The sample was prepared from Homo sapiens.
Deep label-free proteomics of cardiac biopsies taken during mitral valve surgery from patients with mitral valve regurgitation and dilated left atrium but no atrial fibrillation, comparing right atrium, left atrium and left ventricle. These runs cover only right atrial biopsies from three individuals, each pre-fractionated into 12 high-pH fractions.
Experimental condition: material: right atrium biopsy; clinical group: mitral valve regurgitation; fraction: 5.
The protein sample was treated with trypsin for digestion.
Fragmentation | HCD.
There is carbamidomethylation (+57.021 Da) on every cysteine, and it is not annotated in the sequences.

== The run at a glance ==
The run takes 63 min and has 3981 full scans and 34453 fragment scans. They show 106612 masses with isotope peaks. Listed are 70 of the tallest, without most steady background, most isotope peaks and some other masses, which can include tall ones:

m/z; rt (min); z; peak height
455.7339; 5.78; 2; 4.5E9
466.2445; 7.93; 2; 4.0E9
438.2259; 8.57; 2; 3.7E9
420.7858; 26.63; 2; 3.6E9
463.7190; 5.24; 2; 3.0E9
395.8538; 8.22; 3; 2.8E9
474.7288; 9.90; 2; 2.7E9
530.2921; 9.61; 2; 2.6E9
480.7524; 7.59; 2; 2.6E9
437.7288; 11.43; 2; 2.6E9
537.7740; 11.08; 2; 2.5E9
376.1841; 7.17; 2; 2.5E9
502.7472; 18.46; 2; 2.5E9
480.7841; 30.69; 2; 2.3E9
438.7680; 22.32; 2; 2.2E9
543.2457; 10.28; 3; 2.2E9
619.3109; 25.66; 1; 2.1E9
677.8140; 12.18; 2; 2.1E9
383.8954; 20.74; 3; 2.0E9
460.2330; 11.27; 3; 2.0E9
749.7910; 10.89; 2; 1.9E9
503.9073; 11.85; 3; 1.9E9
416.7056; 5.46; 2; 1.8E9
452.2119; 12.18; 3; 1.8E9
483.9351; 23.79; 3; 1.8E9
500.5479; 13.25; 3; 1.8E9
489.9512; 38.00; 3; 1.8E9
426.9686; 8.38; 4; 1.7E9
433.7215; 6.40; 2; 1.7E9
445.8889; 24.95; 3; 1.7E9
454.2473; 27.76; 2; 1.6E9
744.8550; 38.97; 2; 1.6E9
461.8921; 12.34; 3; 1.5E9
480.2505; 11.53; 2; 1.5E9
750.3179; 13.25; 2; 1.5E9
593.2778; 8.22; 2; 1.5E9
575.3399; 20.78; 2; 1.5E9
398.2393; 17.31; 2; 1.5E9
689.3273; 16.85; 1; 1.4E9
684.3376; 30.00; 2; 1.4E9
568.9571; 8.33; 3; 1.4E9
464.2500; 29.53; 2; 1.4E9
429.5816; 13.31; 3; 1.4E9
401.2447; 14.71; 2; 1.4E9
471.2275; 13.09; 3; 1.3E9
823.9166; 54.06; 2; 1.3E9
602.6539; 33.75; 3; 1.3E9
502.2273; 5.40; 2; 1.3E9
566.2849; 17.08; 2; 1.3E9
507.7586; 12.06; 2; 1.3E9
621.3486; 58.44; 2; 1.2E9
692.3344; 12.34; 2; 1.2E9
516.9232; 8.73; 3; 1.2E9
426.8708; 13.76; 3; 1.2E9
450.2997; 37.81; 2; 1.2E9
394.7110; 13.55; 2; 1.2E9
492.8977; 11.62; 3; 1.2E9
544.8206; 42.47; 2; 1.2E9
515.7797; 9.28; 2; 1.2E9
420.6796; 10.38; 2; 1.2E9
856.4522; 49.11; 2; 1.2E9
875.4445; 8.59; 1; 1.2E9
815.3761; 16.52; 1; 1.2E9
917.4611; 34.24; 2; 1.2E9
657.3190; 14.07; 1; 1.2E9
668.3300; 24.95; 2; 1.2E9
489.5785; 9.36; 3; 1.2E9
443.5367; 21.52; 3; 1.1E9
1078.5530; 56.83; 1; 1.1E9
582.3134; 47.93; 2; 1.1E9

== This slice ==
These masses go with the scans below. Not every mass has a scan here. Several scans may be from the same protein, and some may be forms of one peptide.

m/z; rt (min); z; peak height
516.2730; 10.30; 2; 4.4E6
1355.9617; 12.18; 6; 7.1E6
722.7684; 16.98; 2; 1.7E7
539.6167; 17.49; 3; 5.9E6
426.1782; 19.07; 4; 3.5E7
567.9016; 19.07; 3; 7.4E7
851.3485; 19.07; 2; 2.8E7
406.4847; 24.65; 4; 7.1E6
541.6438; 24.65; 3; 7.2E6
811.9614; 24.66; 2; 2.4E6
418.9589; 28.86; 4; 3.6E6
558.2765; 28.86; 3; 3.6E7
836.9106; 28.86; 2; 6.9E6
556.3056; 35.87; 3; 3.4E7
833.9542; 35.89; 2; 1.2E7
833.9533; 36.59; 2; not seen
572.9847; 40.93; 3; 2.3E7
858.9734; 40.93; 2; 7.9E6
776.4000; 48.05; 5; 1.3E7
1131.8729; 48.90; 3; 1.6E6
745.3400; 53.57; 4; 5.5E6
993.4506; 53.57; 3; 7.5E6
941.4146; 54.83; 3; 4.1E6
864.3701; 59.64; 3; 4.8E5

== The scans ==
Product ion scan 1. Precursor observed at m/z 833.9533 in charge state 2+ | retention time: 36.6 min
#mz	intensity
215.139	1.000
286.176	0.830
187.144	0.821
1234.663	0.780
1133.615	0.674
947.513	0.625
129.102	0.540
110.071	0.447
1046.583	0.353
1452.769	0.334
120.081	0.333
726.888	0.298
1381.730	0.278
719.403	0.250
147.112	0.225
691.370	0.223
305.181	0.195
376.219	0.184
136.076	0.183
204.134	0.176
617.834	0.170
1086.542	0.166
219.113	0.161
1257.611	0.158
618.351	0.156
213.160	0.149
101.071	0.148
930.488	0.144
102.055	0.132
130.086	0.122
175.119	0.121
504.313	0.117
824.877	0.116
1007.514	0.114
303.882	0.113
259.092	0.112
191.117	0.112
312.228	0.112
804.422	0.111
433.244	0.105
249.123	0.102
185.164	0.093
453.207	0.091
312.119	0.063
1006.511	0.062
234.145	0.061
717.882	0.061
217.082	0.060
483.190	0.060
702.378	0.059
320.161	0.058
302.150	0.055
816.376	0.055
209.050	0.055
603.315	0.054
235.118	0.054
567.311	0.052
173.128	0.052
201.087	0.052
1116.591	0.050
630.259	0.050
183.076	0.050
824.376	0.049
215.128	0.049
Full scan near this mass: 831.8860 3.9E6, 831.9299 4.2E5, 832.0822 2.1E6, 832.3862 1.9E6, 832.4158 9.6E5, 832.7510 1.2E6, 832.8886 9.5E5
Peptide: TLAFTSVDLTNKATGK
Reliability: 99%
Fragment ions:
120.081	F immonium
129.102	y_1-H2O
130.086	y_1-NH3
147.112	y_1
187.144	a_2
191.117	int AF-CO
204.134	y_2
215.139	b_2
219.113	int AF
249.123	int FT
286.176	b_3
302.150	int AFT-H2O
305.181	y_3
320.161	int AFT
376.219	y_4
433.244	b_4
504.313	y_5
567.311	y_11^2
603.315	b_6-H2O
617.834	y_12^2
618.351	y_6
691.370	y_13^2
702.378	b_7-H2O
717.882	y_14-H2O^2
719.403	y_7
726.888	y_14^2
930.488	b_9-H2O
947.513	y_9
1046.583	y_10
1116.591	y_11-NH3
1133.615	y_11
1234.663	y_12
1381.730	y_13
1452.769	y_14

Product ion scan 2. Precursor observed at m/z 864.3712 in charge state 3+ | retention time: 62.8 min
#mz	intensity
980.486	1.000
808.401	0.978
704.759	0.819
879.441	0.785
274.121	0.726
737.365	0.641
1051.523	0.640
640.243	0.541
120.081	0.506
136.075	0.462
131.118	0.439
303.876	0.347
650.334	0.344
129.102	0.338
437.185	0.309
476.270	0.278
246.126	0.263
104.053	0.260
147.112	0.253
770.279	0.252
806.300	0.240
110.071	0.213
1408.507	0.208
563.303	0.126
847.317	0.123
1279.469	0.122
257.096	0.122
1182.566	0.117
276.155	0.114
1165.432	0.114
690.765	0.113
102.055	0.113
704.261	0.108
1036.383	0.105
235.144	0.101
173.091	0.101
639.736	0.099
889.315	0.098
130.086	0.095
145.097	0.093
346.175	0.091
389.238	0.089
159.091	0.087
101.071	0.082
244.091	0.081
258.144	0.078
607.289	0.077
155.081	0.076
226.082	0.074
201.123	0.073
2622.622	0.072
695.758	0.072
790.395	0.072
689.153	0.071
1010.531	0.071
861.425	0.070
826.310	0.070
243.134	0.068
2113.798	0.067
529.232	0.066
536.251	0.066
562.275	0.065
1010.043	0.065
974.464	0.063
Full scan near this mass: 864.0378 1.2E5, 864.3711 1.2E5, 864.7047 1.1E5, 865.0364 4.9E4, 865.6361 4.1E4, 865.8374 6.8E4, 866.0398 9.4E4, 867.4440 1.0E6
Peptide: unidentified

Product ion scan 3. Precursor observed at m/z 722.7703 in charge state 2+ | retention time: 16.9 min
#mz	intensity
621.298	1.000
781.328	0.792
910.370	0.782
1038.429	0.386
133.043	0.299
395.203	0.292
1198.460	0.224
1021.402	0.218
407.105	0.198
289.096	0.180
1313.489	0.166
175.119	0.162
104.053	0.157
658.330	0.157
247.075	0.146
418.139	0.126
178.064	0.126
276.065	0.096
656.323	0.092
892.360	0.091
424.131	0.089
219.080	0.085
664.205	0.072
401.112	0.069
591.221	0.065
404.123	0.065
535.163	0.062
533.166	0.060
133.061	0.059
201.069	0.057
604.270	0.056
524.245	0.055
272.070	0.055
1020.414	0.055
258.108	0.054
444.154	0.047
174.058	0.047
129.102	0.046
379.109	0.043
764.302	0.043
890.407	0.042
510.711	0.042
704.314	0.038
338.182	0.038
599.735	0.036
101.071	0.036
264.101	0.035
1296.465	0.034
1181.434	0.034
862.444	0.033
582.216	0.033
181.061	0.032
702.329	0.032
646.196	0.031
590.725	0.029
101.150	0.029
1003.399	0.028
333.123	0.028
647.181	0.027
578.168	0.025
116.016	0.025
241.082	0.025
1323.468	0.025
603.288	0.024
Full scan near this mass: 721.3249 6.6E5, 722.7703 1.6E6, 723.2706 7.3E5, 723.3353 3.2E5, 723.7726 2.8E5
Peptide: MDCQECPEGYR
Reliability: 99%
Fragment ions:
101.071	Q immonium
104.053	M immonium
133.043	C(cam) immonium
175.119	y_1
219.080	a_2
247.075	b_2
258.108	int QE
276.065	int DC
289.096	int CQ
338.182	y_2
379.109	a_3
395.203	y_3
404.123	int DCQ
407.105	b_3
418.139	int CQE
444.154	int CPEG
510.711	y_8-H2O^2
524.245	y_4
533.166	int DCQE
535.163	b_4
578.168	int CQEC
590.725	y_9-H2O^2
591.221	y_9-NH3^2
599.735	y_9^2
603.288	y_5-H2O
604.270	y_5-NH3
621.298	y_5
646.196	b_5-H2O
647.181	b_5-NH3
664.205	b_5
764.302	y_6-NH3
781.328	y_6
892.360	y_7-H2O
910.370	y_7
1020.414	y_8-H2O
1021.402	y_8-NH3
1038.429	y_8
1181.434	y_9-NH3
1198.460	y_9
1296.465	y_10-NH3
1313.489	y_10

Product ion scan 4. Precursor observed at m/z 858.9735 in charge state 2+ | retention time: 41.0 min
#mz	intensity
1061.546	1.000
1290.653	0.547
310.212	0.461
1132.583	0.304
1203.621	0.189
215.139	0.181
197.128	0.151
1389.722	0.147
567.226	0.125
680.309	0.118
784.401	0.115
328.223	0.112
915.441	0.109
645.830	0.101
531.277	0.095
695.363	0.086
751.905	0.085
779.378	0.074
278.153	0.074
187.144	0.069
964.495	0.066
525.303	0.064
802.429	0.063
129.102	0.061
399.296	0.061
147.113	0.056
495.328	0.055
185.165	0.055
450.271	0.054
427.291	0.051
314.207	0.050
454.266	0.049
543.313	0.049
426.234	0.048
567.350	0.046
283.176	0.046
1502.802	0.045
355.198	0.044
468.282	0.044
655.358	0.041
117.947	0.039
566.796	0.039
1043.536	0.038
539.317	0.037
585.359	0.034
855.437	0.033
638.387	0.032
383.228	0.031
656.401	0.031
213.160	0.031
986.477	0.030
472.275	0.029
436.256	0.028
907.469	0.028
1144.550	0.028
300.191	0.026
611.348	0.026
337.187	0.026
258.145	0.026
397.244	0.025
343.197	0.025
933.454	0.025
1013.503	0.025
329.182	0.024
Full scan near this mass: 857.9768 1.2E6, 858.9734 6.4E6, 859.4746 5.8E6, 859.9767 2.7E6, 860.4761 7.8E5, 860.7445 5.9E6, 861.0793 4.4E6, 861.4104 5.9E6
Peptide: ITLVSAAPGKVICEMK
Reliability: 99%
Fragment ions:
129.102	y_1-H2O
147.113	y_1
185.165	int LV-CO
187.144	a_2
197.128	b_2-H2O
213.160	int LV
215.139	b_2
258.145	int VSA
278.153	y_2
283.176	int PGK
300.191	int LVS
310.212	b_3-H2O
314.207	int TLV
328.223	b_3
329.182	int VSAA
399.296	a_4
427.291	b_4
495.328	int PGKVI
531.277	y_9^2
566.796	y_10^2
567.226	y_4
567.350	b_6-H2O
585.359	b_6
638.387	b_7-H2O
645.830	y_12^2
655.358	int PGKVIC
656.401	b_7
680.309	y_5
695.363	y_13^2
751.905	y_14^2
779.378	y_6
802.429	y_15^2
907.469	y_7
964.495	y_8
1043.536	y_9-H2O
1061.546	y_9
1132.583	y_10
1203.621	y_11
1290.653	y_12
1389.722	y_13
1502.802	y_14

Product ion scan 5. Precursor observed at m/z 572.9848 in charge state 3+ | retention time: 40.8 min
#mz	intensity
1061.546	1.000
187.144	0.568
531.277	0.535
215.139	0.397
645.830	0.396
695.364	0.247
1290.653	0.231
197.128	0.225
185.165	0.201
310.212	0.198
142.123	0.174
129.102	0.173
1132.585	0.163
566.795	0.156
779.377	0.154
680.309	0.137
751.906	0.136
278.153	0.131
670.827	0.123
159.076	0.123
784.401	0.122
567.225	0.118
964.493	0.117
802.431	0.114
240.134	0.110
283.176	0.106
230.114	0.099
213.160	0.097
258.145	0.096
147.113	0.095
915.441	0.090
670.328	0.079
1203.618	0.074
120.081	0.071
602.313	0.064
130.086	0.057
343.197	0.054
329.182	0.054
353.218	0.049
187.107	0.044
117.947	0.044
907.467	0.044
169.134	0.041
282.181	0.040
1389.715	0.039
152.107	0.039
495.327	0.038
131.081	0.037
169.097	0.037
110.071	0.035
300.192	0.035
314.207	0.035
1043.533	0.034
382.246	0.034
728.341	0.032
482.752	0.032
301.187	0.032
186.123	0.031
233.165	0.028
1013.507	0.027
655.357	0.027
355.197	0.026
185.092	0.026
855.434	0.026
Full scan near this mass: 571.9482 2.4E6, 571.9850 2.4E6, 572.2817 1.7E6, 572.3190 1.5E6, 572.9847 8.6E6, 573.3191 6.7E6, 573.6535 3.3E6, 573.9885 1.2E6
The same neutral mass as scan 4, at another charge and at about the same time. Recurring here: that scan's y_10^2, y_11, y_12, y_12^2, y_13, y_13^2, y_14^2 and y_15^2.
Peptide: ITLVSAAPGKVICEMK
Reliability: 99%
Fragment ions:
129.102	y_1-H2O
130.086	y_1-NH3
131.081	int SA-CO
147.113	y_1
159.076	int SA
169.097	int AP
185.165	int LV-CO
186.123	int GK
187.107	int VS
187.144	a_2
197.128	b_2-H2O
213.160	int LV
215.139	b_2
230.114	int SAA
240.134	int AAP
258.145	int VSA
278.153	y_2
282.181	int LVS-H2O
283.176	int PGK
300.192	int LVS
310.212	b_3-H2O
314.207	int TLV
329.182	int VSAA
382.246	int PGKV
482.752	y_8^2
495.327	int PGKVI
531.277	y_9^2
566.795	y_10^2
567.225	y_4
602.313	y_11^2
645.830	y_12^2
655.357	int PGKVIC
680.309	y_5
695.364	y_13^2
751.906	y_14^2
779.377	y_6
802.431	y_15^2
907.467	y_7
964.493	y_8
1043.533	y_9-H2O
1061.546	y_9
1132.585	y_10
1203.618	y_11
1290.653	y_12
1389.715	y_13

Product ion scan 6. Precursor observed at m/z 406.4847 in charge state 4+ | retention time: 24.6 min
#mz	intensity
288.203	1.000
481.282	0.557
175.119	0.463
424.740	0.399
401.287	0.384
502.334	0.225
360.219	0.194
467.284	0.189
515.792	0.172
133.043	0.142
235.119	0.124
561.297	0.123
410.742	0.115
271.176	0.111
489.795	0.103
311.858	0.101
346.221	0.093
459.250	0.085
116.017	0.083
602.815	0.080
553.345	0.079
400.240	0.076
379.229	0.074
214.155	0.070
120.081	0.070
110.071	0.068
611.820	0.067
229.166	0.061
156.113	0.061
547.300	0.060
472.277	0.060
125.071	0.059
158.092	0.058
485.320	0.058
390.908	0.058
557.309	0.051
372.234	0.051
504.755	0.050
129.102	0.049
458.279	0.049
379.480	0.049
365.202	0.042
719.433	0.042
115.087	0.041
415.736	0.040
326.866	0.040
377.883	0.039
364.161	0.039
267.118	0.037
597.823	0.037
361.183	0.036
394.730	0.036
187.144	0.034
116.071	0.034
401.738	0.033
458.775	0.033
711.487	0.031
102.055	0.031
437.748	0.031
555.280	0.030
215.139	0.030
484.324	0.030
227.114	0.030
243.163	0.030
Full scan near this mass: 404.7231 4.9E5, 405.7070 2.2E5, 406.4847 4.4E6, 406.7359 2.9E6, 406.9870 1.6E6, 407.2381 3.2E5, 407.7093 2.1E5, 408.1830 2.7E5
Peptide: SRKLPHELCTLIR
Reliability: 99%
Fragment ions:
102.055	E immonium
110.071	H immonium
133.043	C(cam) immonium
158.092	y_1-NH3
175.119	y_1
187.144	int TL-CO
215.139	int TL
227.114	b_2-NH3
235.119	int PH
243.163	b_4^2
271.176	y_2-NH3
288.203	y_2
360.219	b_6^2
364.161	int PHE
372.234	b_3
401.287	y_3
415.736	b_7-H2O^2
424.740	b_7^2
472.277	b_8-H2O^2
481.282	b_8^2
484.324	y_4-H2O
485.320	b_4
502.334	y_4
561.297	b_9^2
602.815	b_10-H2O^2
611.820	b_10^2
719.433	b_6

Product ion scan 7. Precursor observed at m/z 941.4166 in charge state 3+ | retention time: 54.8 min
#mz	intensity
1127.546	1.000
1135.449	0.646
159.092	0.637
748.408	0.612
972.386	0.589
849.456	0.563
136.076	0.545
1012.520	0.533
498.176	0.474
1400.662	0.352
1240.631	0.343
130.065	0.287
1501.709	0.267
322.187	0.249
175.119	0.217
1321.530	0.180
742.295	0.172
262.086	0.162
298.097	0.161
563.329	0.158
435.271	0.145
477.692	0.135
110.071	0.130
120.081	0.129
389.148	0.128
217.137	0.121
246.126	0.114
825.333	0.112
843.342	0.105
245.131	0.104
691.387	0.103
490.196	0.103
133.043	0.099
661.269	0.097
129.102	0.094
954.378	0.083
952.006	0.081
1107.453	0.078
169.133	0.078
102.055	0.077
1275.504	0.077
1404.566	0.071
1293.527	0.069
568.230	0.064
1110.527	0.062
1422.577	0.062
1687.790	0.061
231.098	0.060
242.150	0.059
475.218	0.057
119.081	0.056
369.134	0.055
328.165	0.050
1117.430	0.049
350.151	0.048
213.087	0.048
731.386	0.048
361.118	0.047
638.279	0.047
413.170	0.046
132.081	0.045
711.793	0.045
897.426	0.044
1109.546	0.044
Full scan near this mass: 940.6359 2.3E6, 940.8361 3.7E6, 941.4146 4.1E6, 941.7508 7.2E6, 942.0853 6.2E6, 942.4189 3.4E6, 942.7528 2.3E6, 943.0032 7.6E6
Peptide: HCAEPFTEYWTCIDYTGQQLFR
Reliability: 99%
Fragment ions:
102.055	E immonium
110.071	H immonium
120.081	F immonium
133.043	C(cam) immonium
136.076	Y immonium
159.092	W immonium
175.119	y_1
213.087	int TE-H2O
231.098	int TE
242.150	int QL
262.086	int TC
298.097	b_2
322.187	y_2
350.151	int YW
361.118	int CAE
369.134	b_3
389.148	int CID
413.170	b_7-H2O^2
435.271	y_3
475.218	int EPFT
477.692	b_8-H2O^2
490.196	int TCID
498.176	b_4
563.329	y_4
568.230	b_9^2
638.279	int PFTEY
661.269	b_10^2
691.387	y_5
711.793	b_11^2
731.386	y_6-NH3
742.295	b_6
748.408	y_6
825.333	b_7-H2O
843.342	b_7
849.456	y_7
954.378	b_8-H2O
972.386	b_8
1012.520	y_8
1107.453	a_9
1109.546	y_9-H2O
1110.527	y_9-NH3
1117.430	b_9-H2O
1127.546	y_9
1135.449	b_9
1240.631	y_10
1293.527	a_10
1321.530	b_10
1400.662	y_11
1404.566	b_11-H2O
1422.577	b_11
1501.709	y_12
1687.790	y_13

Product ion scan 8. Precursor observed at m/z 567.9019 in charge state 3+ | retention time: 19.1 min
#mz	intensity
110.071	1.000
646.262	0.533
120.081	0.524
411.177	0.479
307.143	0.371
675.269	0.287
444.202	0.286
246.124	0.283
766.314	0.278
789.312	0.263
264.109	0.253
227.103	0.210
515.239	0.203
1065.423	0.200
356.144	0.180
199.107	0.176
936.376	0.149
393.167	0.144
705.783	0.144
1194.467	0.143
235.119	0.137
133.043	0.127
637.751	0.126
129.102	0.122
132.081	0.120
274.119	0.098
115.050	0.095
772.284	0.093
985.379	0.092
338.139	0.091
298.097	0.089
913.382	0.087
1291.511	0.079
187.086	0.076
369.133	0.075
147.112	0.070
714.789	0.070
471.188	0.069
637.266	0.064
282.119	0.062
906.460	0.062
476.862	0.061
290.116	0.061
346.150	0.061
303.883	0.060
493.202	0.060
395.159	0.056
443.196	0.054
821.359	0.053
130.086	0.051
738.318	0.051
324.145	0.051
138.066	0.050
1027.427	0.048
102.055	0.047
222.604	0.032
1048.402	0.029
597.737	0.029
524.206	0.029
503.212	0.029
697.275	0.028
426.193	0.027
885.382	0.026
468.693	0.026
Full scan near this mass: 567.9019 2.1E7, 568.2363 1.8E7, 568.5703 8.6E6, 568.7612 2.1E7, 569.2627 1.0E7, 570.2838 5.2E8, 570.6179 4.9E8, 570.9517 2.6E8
Peptide: SWHPEEFNCAHCK
Reliability: 99%
Fragment ions:
102.055	E immonium
110.071	H immonium
120.081	F immonium
129.102	y_1-H2O
130.086	y_1-NH3
133.043	C(cam) immonium
147.112	y_1
199.107	int PE-CO
222.604	y_3^2
227.103	int PE
235.119	int HP
246.124	a_2
274.119	b_2
290.116	y_2-NH3
298.097	int HC
307.143	y_2
324.145	int WH
338.139	y_5^2
356.144	int PEE
369.133	int CAH
393.167	b_3-H2O
395.159	y_6^2
411.177	b_3
426.193	y_3-H2O
444.202	y_3
468.693	y_7^2
476.862	y_11^3
493.202	int HPEE
503.212	int PEEF
515.239	y_4
524.206	y_8-H2O^2
597.737	y_9^2
637.266	b_5
637.751	y_10-NH3^2
646.262	y_10^2
675.269	y_5
705.783	y_11-H2O^2
714.789	y_11^2
738.318	a_6
766.314	b_6
772.284	y_6-NH3
789.312	y_6
885.382	a_7
913.382	b_7
936.376	y_7
1027.427	b_8
1048.402	y_8-NH3
1065.423	y_8
1194.467	y_9
1291.511	y_10

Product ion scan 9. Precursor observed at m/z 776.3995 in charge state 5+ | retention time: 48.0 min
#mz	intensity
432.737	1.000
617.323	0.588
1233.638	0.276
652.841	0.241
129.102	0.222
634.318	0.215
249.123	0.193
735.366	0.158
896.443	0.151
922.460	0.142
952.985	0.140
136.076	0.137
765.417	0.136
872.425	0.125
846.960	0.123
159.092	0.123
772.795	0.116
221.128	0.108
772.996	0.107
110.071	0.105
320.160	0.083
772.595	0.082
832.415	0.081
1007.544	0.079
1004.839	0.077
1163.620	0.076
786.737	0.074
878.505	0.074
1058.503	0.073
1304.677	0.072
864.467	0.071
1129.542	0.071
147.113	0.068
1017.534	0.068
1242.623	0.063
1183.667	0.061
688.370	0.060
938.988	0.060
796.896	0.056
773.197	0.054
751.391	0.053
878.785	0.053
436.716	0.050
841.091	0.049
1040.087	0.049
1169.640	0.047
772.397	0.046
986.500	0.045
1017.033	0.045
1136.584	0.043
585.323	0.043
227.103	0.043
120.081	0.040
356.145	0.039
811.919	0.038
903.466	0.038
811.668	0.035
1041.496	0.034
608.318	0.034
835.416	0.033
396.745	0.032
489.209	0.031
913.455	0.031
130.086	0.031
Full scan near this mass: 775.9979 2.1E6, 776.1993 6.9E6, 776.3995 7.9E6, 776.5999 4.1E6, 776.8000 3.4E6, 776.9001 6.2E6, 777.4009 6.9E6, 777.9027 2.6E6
Peptide: LPERRPDPATIEGCAQLKPNNYLLAWHTPFNEK selected as M+2
Reliability: 99%
Fragment ions:
110.071	H immonium
120.081	F immonium
129.102	y_1-H2O
130.086	y_1-NH3
136.076	Y immonium
147.113	y_1
159.092	W immonium
227.103	int PE
432.737	b_7^2
436.716	y_7^2
489.209	int PNNY
634.318	y_5
688.370	b_12^2
735.366	y_6
772.397	p-H2O^5
772.595	p-NH3^5
772.795	p-NH3^5 13C
772.996	p-NH3^5 13C2
773.197	p-NH3^5 13C3
786.737	b_21^3
796.896	b_14^2
832.415	b_15^2
841.091	b_22^3
864.467	b_7
872.425	y_7
878.785	b_23^3
896.443	b_16^2
913.455	y_15-H2O^2
922.460	y_15^2
952.985	b_17^2
986.500	y_16^2
1004.839	y_26^3
1017.033	b_18^2
1017.534	b_18^2 13C
1058.503	y_8
1129.542	y_9
1242.623	y_10

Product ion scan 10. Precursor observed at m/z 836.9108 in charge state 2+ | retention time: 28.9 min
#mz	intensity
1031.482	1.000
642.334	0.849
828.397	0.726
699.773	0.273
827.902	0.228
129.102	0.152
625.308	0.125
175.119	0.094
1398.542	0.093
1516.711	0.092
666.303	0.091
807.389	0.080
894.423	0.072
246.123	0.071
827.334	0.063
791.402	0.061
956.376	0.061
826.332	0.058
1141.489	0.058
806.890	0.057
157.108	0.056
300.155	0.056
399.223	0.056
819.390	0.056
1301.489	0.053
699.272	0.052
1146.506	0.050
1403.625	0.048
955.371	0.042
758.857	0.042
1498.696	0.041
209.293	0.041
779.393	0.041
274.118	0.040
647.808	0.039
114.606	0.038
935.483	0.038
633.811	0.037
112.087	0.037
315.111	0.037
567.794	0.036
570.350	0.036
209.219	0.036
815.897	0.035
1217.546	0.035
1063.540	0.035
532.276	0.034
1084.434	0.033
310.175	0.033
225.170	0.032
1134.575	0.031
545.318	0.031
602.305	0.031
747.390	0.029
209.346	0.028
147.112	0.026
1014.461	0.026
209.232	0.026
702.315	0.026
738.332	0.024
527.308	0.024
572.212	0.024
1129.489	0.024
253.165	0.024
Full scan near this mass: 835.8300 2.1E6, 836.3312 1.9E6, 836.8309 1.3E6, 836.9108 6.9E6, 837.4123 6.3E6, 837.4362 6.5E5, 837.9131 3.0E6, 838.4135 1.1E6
Peptide: RLWADHGVQACFGR
Reliability: 99%
Fragment ions:
112.087	R-NH3 immonium
157.108	y_1-H2O
175.119	y_1
253.165	b_2-NH3
527.308	b_4
532.276	b_9^2
567.794	b_10^2
625.308	b_5-NH3
642.334	b_5
647.808	b_11^2
702.315	y_12^2
738.332	y_6
758.857	y_13^2
779.393	b_6
819.390	b_7-NH3
827.902	p-H2O^2
828.397	p-NH3^2
894.423	y_8
935.483	b_8
1014.461	y_9-NH3
1031.482	y_9
1063.540	b_9
1129.489	y_10-NH3
1134.575	b_10
1146.506	y_10
1217.546	y_11
1403.625	y_12
1498.696	b_13
1516.711	y_13

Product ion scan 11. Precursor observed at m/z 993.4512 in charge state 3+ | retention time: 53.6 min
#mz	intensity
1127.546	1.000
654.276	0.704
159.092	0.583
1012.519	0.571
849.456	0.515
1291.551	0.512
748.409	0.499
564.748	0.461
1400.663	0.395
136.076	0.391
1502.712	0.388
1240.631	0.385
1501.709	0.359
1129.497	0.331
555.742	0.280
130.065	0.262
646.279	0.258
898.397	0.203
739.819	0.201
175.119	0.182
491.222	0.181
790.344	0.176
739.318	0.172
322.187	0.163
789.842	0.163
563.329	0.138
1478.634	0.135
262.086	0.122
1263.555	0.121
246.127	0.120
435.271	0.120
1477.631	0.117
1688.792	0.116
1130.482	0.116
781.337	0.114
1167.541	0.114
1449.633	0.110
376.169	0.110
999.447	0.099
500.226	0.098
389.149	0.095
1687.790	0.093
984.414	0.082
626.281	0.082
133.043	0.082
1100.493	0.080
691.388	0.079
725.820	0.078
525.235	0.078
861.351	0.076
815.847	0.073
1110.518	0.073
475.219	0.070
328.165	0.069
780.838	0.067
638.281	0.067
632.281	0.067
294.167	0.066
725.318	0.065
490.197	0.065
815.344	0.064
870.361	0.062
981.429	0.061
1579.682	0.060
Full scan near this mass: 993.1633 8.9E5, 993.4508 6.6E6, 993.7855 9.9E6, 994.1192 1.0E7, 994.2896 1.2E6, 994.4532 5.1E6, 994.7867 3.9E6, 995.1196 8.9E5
Relative to scan 7, this peptide measures about 156.10 Da heavier. Shared peaks include that scan's y_6, y_7, y_8, y_9, y_10, y_11, y_12 and y_13. Moved by the same mass: that scan's b_3 to 525.235 (b_4 here), b_4 to 654.276 (b_5 here), b_6 to 898.397 (b_7 here), b_7 to 999.447 (b_8 here), b_9 to 1291.551 (b_10 here).
Peptide: RHCAEPFTEYWTCIDYTGQQLFR
Reliability: 99%
Fragment ions:
133.043	C(cam) immonium
136.076	Y immonium
159.092	W immonium
175.119	y_1
262.086	int TC
294.167	b_2
322.187	y_2
376.169	b_6^2
389.149	int CID
435.271	y_3
475.219	int EPFT
490.197	int TCID
491.222	b_8-H2O^2
500.226	b_8^2
525.235	b_4
555.742	b_9-H2O^2
563.329	y_4
564.748	b_9^2
626.281	a_5
638.281	int PFTEY
646.279	b_10^2
654.276	b_5
691.388	y_5
739.318	b_11^2
739.819	b_11^2 13C
748.409	y_6
780.838	b_12-H2O^2
781.337	b_12-H2O^2 13C
789.842	b_12^2
790.344	b_12^2 13C
849.456	y_7
861.351	b_13-NH3^2
898.397	b_7
981.429	b_8-H2O
999.447	b_8
1012.519	y_8
1110.518	y_9-NH3
1127.546	y_9
1240.631	y_10
1263.555	a_10
1291.551	b_10
1400.663	y_11
1449.633	a_11
1477.631	b_11
1478.634	b_11 13C
1501.709	y_12
1502.712	y_12 13C
1687.790	y_13
1688.792	y_13 13C

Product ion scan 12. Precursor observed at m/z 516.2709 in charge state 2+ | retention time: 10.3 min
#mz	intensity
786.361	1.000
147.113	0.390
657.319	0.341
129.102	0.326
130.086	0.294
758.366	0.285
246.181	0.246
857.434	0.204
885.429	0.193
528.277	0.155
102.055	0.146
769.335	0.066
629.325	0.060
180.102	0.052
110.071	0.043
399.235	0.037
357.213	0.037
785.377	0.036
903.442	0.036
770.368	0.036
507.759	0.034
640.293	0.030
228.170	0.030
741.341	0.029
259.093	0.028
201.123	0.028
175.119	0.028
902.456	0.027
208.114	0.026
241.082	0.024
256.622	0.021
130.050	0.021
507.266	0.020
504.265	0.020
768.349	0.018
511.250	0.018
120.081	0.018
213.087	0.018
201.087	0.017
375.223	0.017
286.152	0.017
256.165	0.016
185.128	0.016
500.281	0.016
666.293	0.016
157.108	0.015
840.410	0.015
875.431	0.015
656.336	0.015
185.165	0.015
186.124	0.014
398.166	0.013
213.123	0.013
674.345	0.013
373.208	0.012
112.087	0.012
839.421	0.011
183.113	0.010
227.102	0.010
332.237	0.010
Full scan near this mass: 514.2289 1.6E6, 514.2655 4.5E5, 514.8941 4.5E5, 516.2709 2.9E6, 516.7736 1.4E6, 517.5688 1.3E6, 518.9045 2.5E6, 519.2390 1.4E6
Peptide: ELREEEVK
Reliability: 75%
Fragment ions:
102.055	a_1
112.087	R-NH3 immonium
129.102	y_1-H2O
130.086	y_1-NH3
147.113	y_1
228.170	y_2-H2O
241.082	int EE-H2O
246.181	y_2
259.093	int EE
286.152	int RE
357.213	y_3-H2O
375.223	y_3
399.235	b_3
500.281	a_4
504.265	y_4
507.266	p-H2O^2
507.759	p-NH3^2
511.250	b_4-NH3
528.277	b_4
629.325	a_5
640.293	b_5-NH3
657.319	b_5
758.366	a_6
768.349	b_6-H2O
769.335	b_6-NH3
786.361	b_6
857.434	a_7
885.429	b_7

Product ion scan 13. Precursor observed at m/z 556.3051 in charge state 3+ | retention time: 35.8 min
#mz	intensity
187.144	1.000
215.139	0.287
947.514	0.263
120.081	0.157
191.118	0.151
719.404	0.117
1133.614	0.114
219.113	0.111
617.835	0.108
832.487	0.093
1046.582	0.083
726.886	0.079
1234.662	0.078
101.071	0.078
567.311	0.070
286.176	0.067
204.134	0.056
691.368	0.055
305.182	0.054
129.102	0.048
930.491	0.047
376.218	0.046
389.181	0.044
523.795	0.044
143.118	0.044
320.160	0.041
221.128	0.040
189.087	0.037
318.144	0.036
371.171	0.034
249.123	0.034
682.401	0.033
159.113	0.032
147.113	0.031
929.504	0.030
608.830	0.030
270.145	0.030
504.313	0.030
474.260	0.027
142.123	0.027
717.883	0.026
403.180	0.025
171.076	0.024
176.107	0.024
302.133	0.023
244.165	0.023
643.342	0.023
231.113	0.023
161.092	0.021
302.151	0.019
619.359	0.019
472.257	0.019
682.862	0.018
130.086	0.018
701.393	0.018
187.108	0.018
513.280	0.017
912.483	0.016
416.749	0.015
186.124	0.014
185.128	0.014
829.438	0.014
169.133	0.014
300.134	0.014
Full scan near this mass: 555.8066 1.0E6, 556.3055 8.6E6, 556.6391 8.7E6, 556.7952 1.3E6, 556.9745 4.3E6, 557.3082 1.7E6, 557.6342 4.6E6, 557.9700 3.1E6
The same neutral mass as scan 1, in a different charge state. Shared peaks include scan 1's y_9, y_10, y_11, y_11^2, y_12, y_12^2, y_13^2 and y_14^2.
Peptide: TLAFTSVDLTNKATGK
Reliability: 99%
Fragment ions:
120.081	F immonium
129.102	y_1-H2O
130.086	y_1-NH3
147.113	y_1
161.092	int TS-CO
171.076	int TS-H2O
185.128	int LA
186.124	y_2-H2O
187.108	y_2-NH3
187.144	a_2
189.087	int TS
191.118	int AF-CO
204.134	y_2
215.139	b_2
219.113	int AF
221.128	int FT-CO
231.113	int FT-H2O
249.123	int FT
286.176	b_3
302.133	int SVD
302.151	int AFT-H2O
305.182	y_3
320.160	int AFT
376.218	y_4
403.180	int TSVD
416.749	y_8^2
474.260	y_9^2
504.313	y_5
523.795	y_10^2
567.311	y_11^2
608.830	y_12-H2O^2
617.835	y_12^2
682.862	y_13-NH3^2
691.368	y_13^2
701.393	y_7-H2O
717.883	y_14-H2O^2
719.404	y_7
726.886	y_14^2
832.487	y_8
929.504	y_9-H2O
930.491	b_9-H2O
947.514	y_9
1046.582	y_10
1133.614	y_11
1234.662	y_12

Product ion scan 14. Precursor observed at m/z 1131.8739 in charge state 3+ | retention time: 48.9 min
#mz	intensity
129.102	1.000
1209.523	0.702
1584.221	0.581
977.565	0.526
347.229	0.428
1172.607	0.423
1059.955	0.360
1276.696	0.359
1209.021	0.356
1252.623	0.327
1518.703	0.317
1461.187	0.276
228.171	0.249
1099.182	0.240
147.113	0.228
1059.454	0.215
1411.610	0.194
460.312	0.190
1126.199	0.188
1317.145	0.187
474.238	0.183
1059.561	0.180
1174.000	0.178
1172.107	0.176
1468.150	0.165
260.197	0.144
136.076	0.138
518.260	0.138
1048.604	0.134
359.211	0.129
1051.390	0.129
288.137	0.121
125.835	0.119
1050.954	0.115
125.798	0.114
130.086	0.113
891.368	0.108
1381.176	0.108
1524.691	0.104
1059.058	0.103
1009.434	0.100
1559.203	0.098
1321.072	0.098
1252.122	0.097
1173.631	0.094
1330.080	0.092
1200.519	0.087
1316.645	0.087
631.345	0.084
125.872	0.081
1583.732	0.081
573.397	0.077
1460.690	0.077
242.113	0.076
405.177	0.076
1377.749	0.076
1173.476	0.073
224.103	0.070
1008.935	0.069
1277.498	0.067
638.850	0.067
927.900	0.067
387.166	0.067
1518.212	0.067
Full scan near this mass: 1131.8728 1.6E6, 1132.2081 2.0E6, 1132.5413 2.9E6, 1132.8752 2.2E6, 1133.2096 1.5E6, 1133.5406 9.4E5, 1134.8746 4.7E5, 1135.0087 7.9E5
Peptide: VKMDCQECPEGYRVTYTPMAPGSYLISIK
Reliability: 99%
Fragment ions:
129.102	y_1-H2O
130.086	y_1-NH3
136.076	Y immonium
147.113	y_1
224.103	int PGS-H2O
228.171	b_2
242.113	int PGS
260.197	y_2
347.229	y_3
359.211	b_3
405.177	int PGSY
460.312	y_4
474.238	b_4
518.260	int PGSYL
573.397	y_5
631.345	int PGSYLI
638.850	y_12^2
891.368	b_7
977.565	y_9
1008.935	b_16^2
1009.434	b_16^2 13C
1048.604	y_10
1050.954	b_17-NH3^2
1051.390	b_8
1059.058	y_19^2
1059.454	b_17^2
1059.561	y_19^2 13C
1059.955	b_17^2 13C
1126.199	p-NH3^3
1172.107	y_21^2
1172.607	y_21^2 13C
1200.519	b_20-NH3^2
1209.021	b_20^2
1209.523	b_20^2 13C
1252.122	y_22^2
1276.696	y_12
1277.498	b_10
1316.645	y_23^2
1317.145	y_23^2 13C
1321.072	b_23-NH3^2
1377.749	y_13
1460.690	y_25^2
1518.212	y_26^2
1559.203	b_27-NH3^2
1583.732	y_27^2

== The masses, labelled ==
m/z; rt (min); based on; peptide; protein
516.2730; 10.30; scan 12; ELREEEVK (uncertain); -
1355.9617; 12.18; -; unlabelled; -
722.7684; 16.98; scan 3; MDCQECPEGYR; FLNA
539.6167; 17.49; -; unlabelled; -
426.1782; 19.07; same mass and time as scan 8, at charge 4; SWHPEEFNCAHCK; PDLIM5
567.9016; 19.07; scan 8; SWHPEEFNCAHCK; PDLIM5
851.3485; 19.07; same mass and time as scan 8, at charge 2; SWHPEEFNCAHCK; PDLIM5
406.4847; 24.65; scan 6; SRKLPHELCTLIR; PMPCA
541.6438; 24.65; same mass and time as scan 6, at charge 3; SRKLPHELCTLIR; PMPCA
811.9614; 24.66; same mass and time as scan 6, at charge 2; SRKLPHELCTLIR; PMPCA
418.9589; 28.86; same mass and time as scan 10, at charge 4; RLWADHGVQACFGR; GNAI2
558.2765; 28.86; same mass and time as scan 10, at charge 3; RLWADHGVQACFGR; GNAI2
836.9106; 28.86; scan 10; RLWADHGVQACFGR; GNAI2
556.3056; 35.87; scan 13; TLAFTSVDLTNKATGK; ACOT13
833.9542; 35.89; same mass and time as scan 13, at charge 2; TLAFTSVDLTNKATGK; ACOT13
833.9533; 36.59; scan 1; TLAFTSVDLTNKATGK; ACOT13
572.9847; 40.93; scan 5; ITLVSAAPGKVICEMK; ACOT13
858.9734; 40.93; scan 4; ITLVSAAPGKVICEMK; ACOT13
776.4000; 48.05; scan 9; LPERRPDPATIEGCAQLKPNNYLLAWHTPFNEK selected as M+2; ADPRHL1
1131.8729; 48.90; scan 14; VKMDCQECPEGYRVTYTPMAPGSYLISIK; FLNA
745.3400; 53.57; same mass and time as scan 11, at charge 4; RHCAEPFTEYWTCIDYTGQQLFR; NDUFA8
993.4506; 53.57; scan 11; RHCAEPFTEYWTCIDYTGQQLFR; NDUFA8
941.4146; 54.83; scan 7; HCAEPFTEYWTCIDYTGQQLFR; NDUFA8
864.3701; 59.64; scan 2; unlabelled; -

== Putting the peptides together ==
- Scans 1, 4, 5 and 13: 2 peptides of Acyl-coenzyme A thioesterase 13 (ACOT13, Q9NPJ3). These scans cover residues 28-43 and 112-127 of its 140 residues.
- Scans 3 and 14: 2 peptides of Filamin-A (FLNA, P21333). These scans cover residues 2472-2500 of its 2647 residues.
- Scans 7 and 11: 2 peptides of NADH dehydrogenase [ubiquinone] 1 alpha subcomplex subunit 8 (NDUFA8, P51970). These scans cover residues 76-98 of its 172 residues.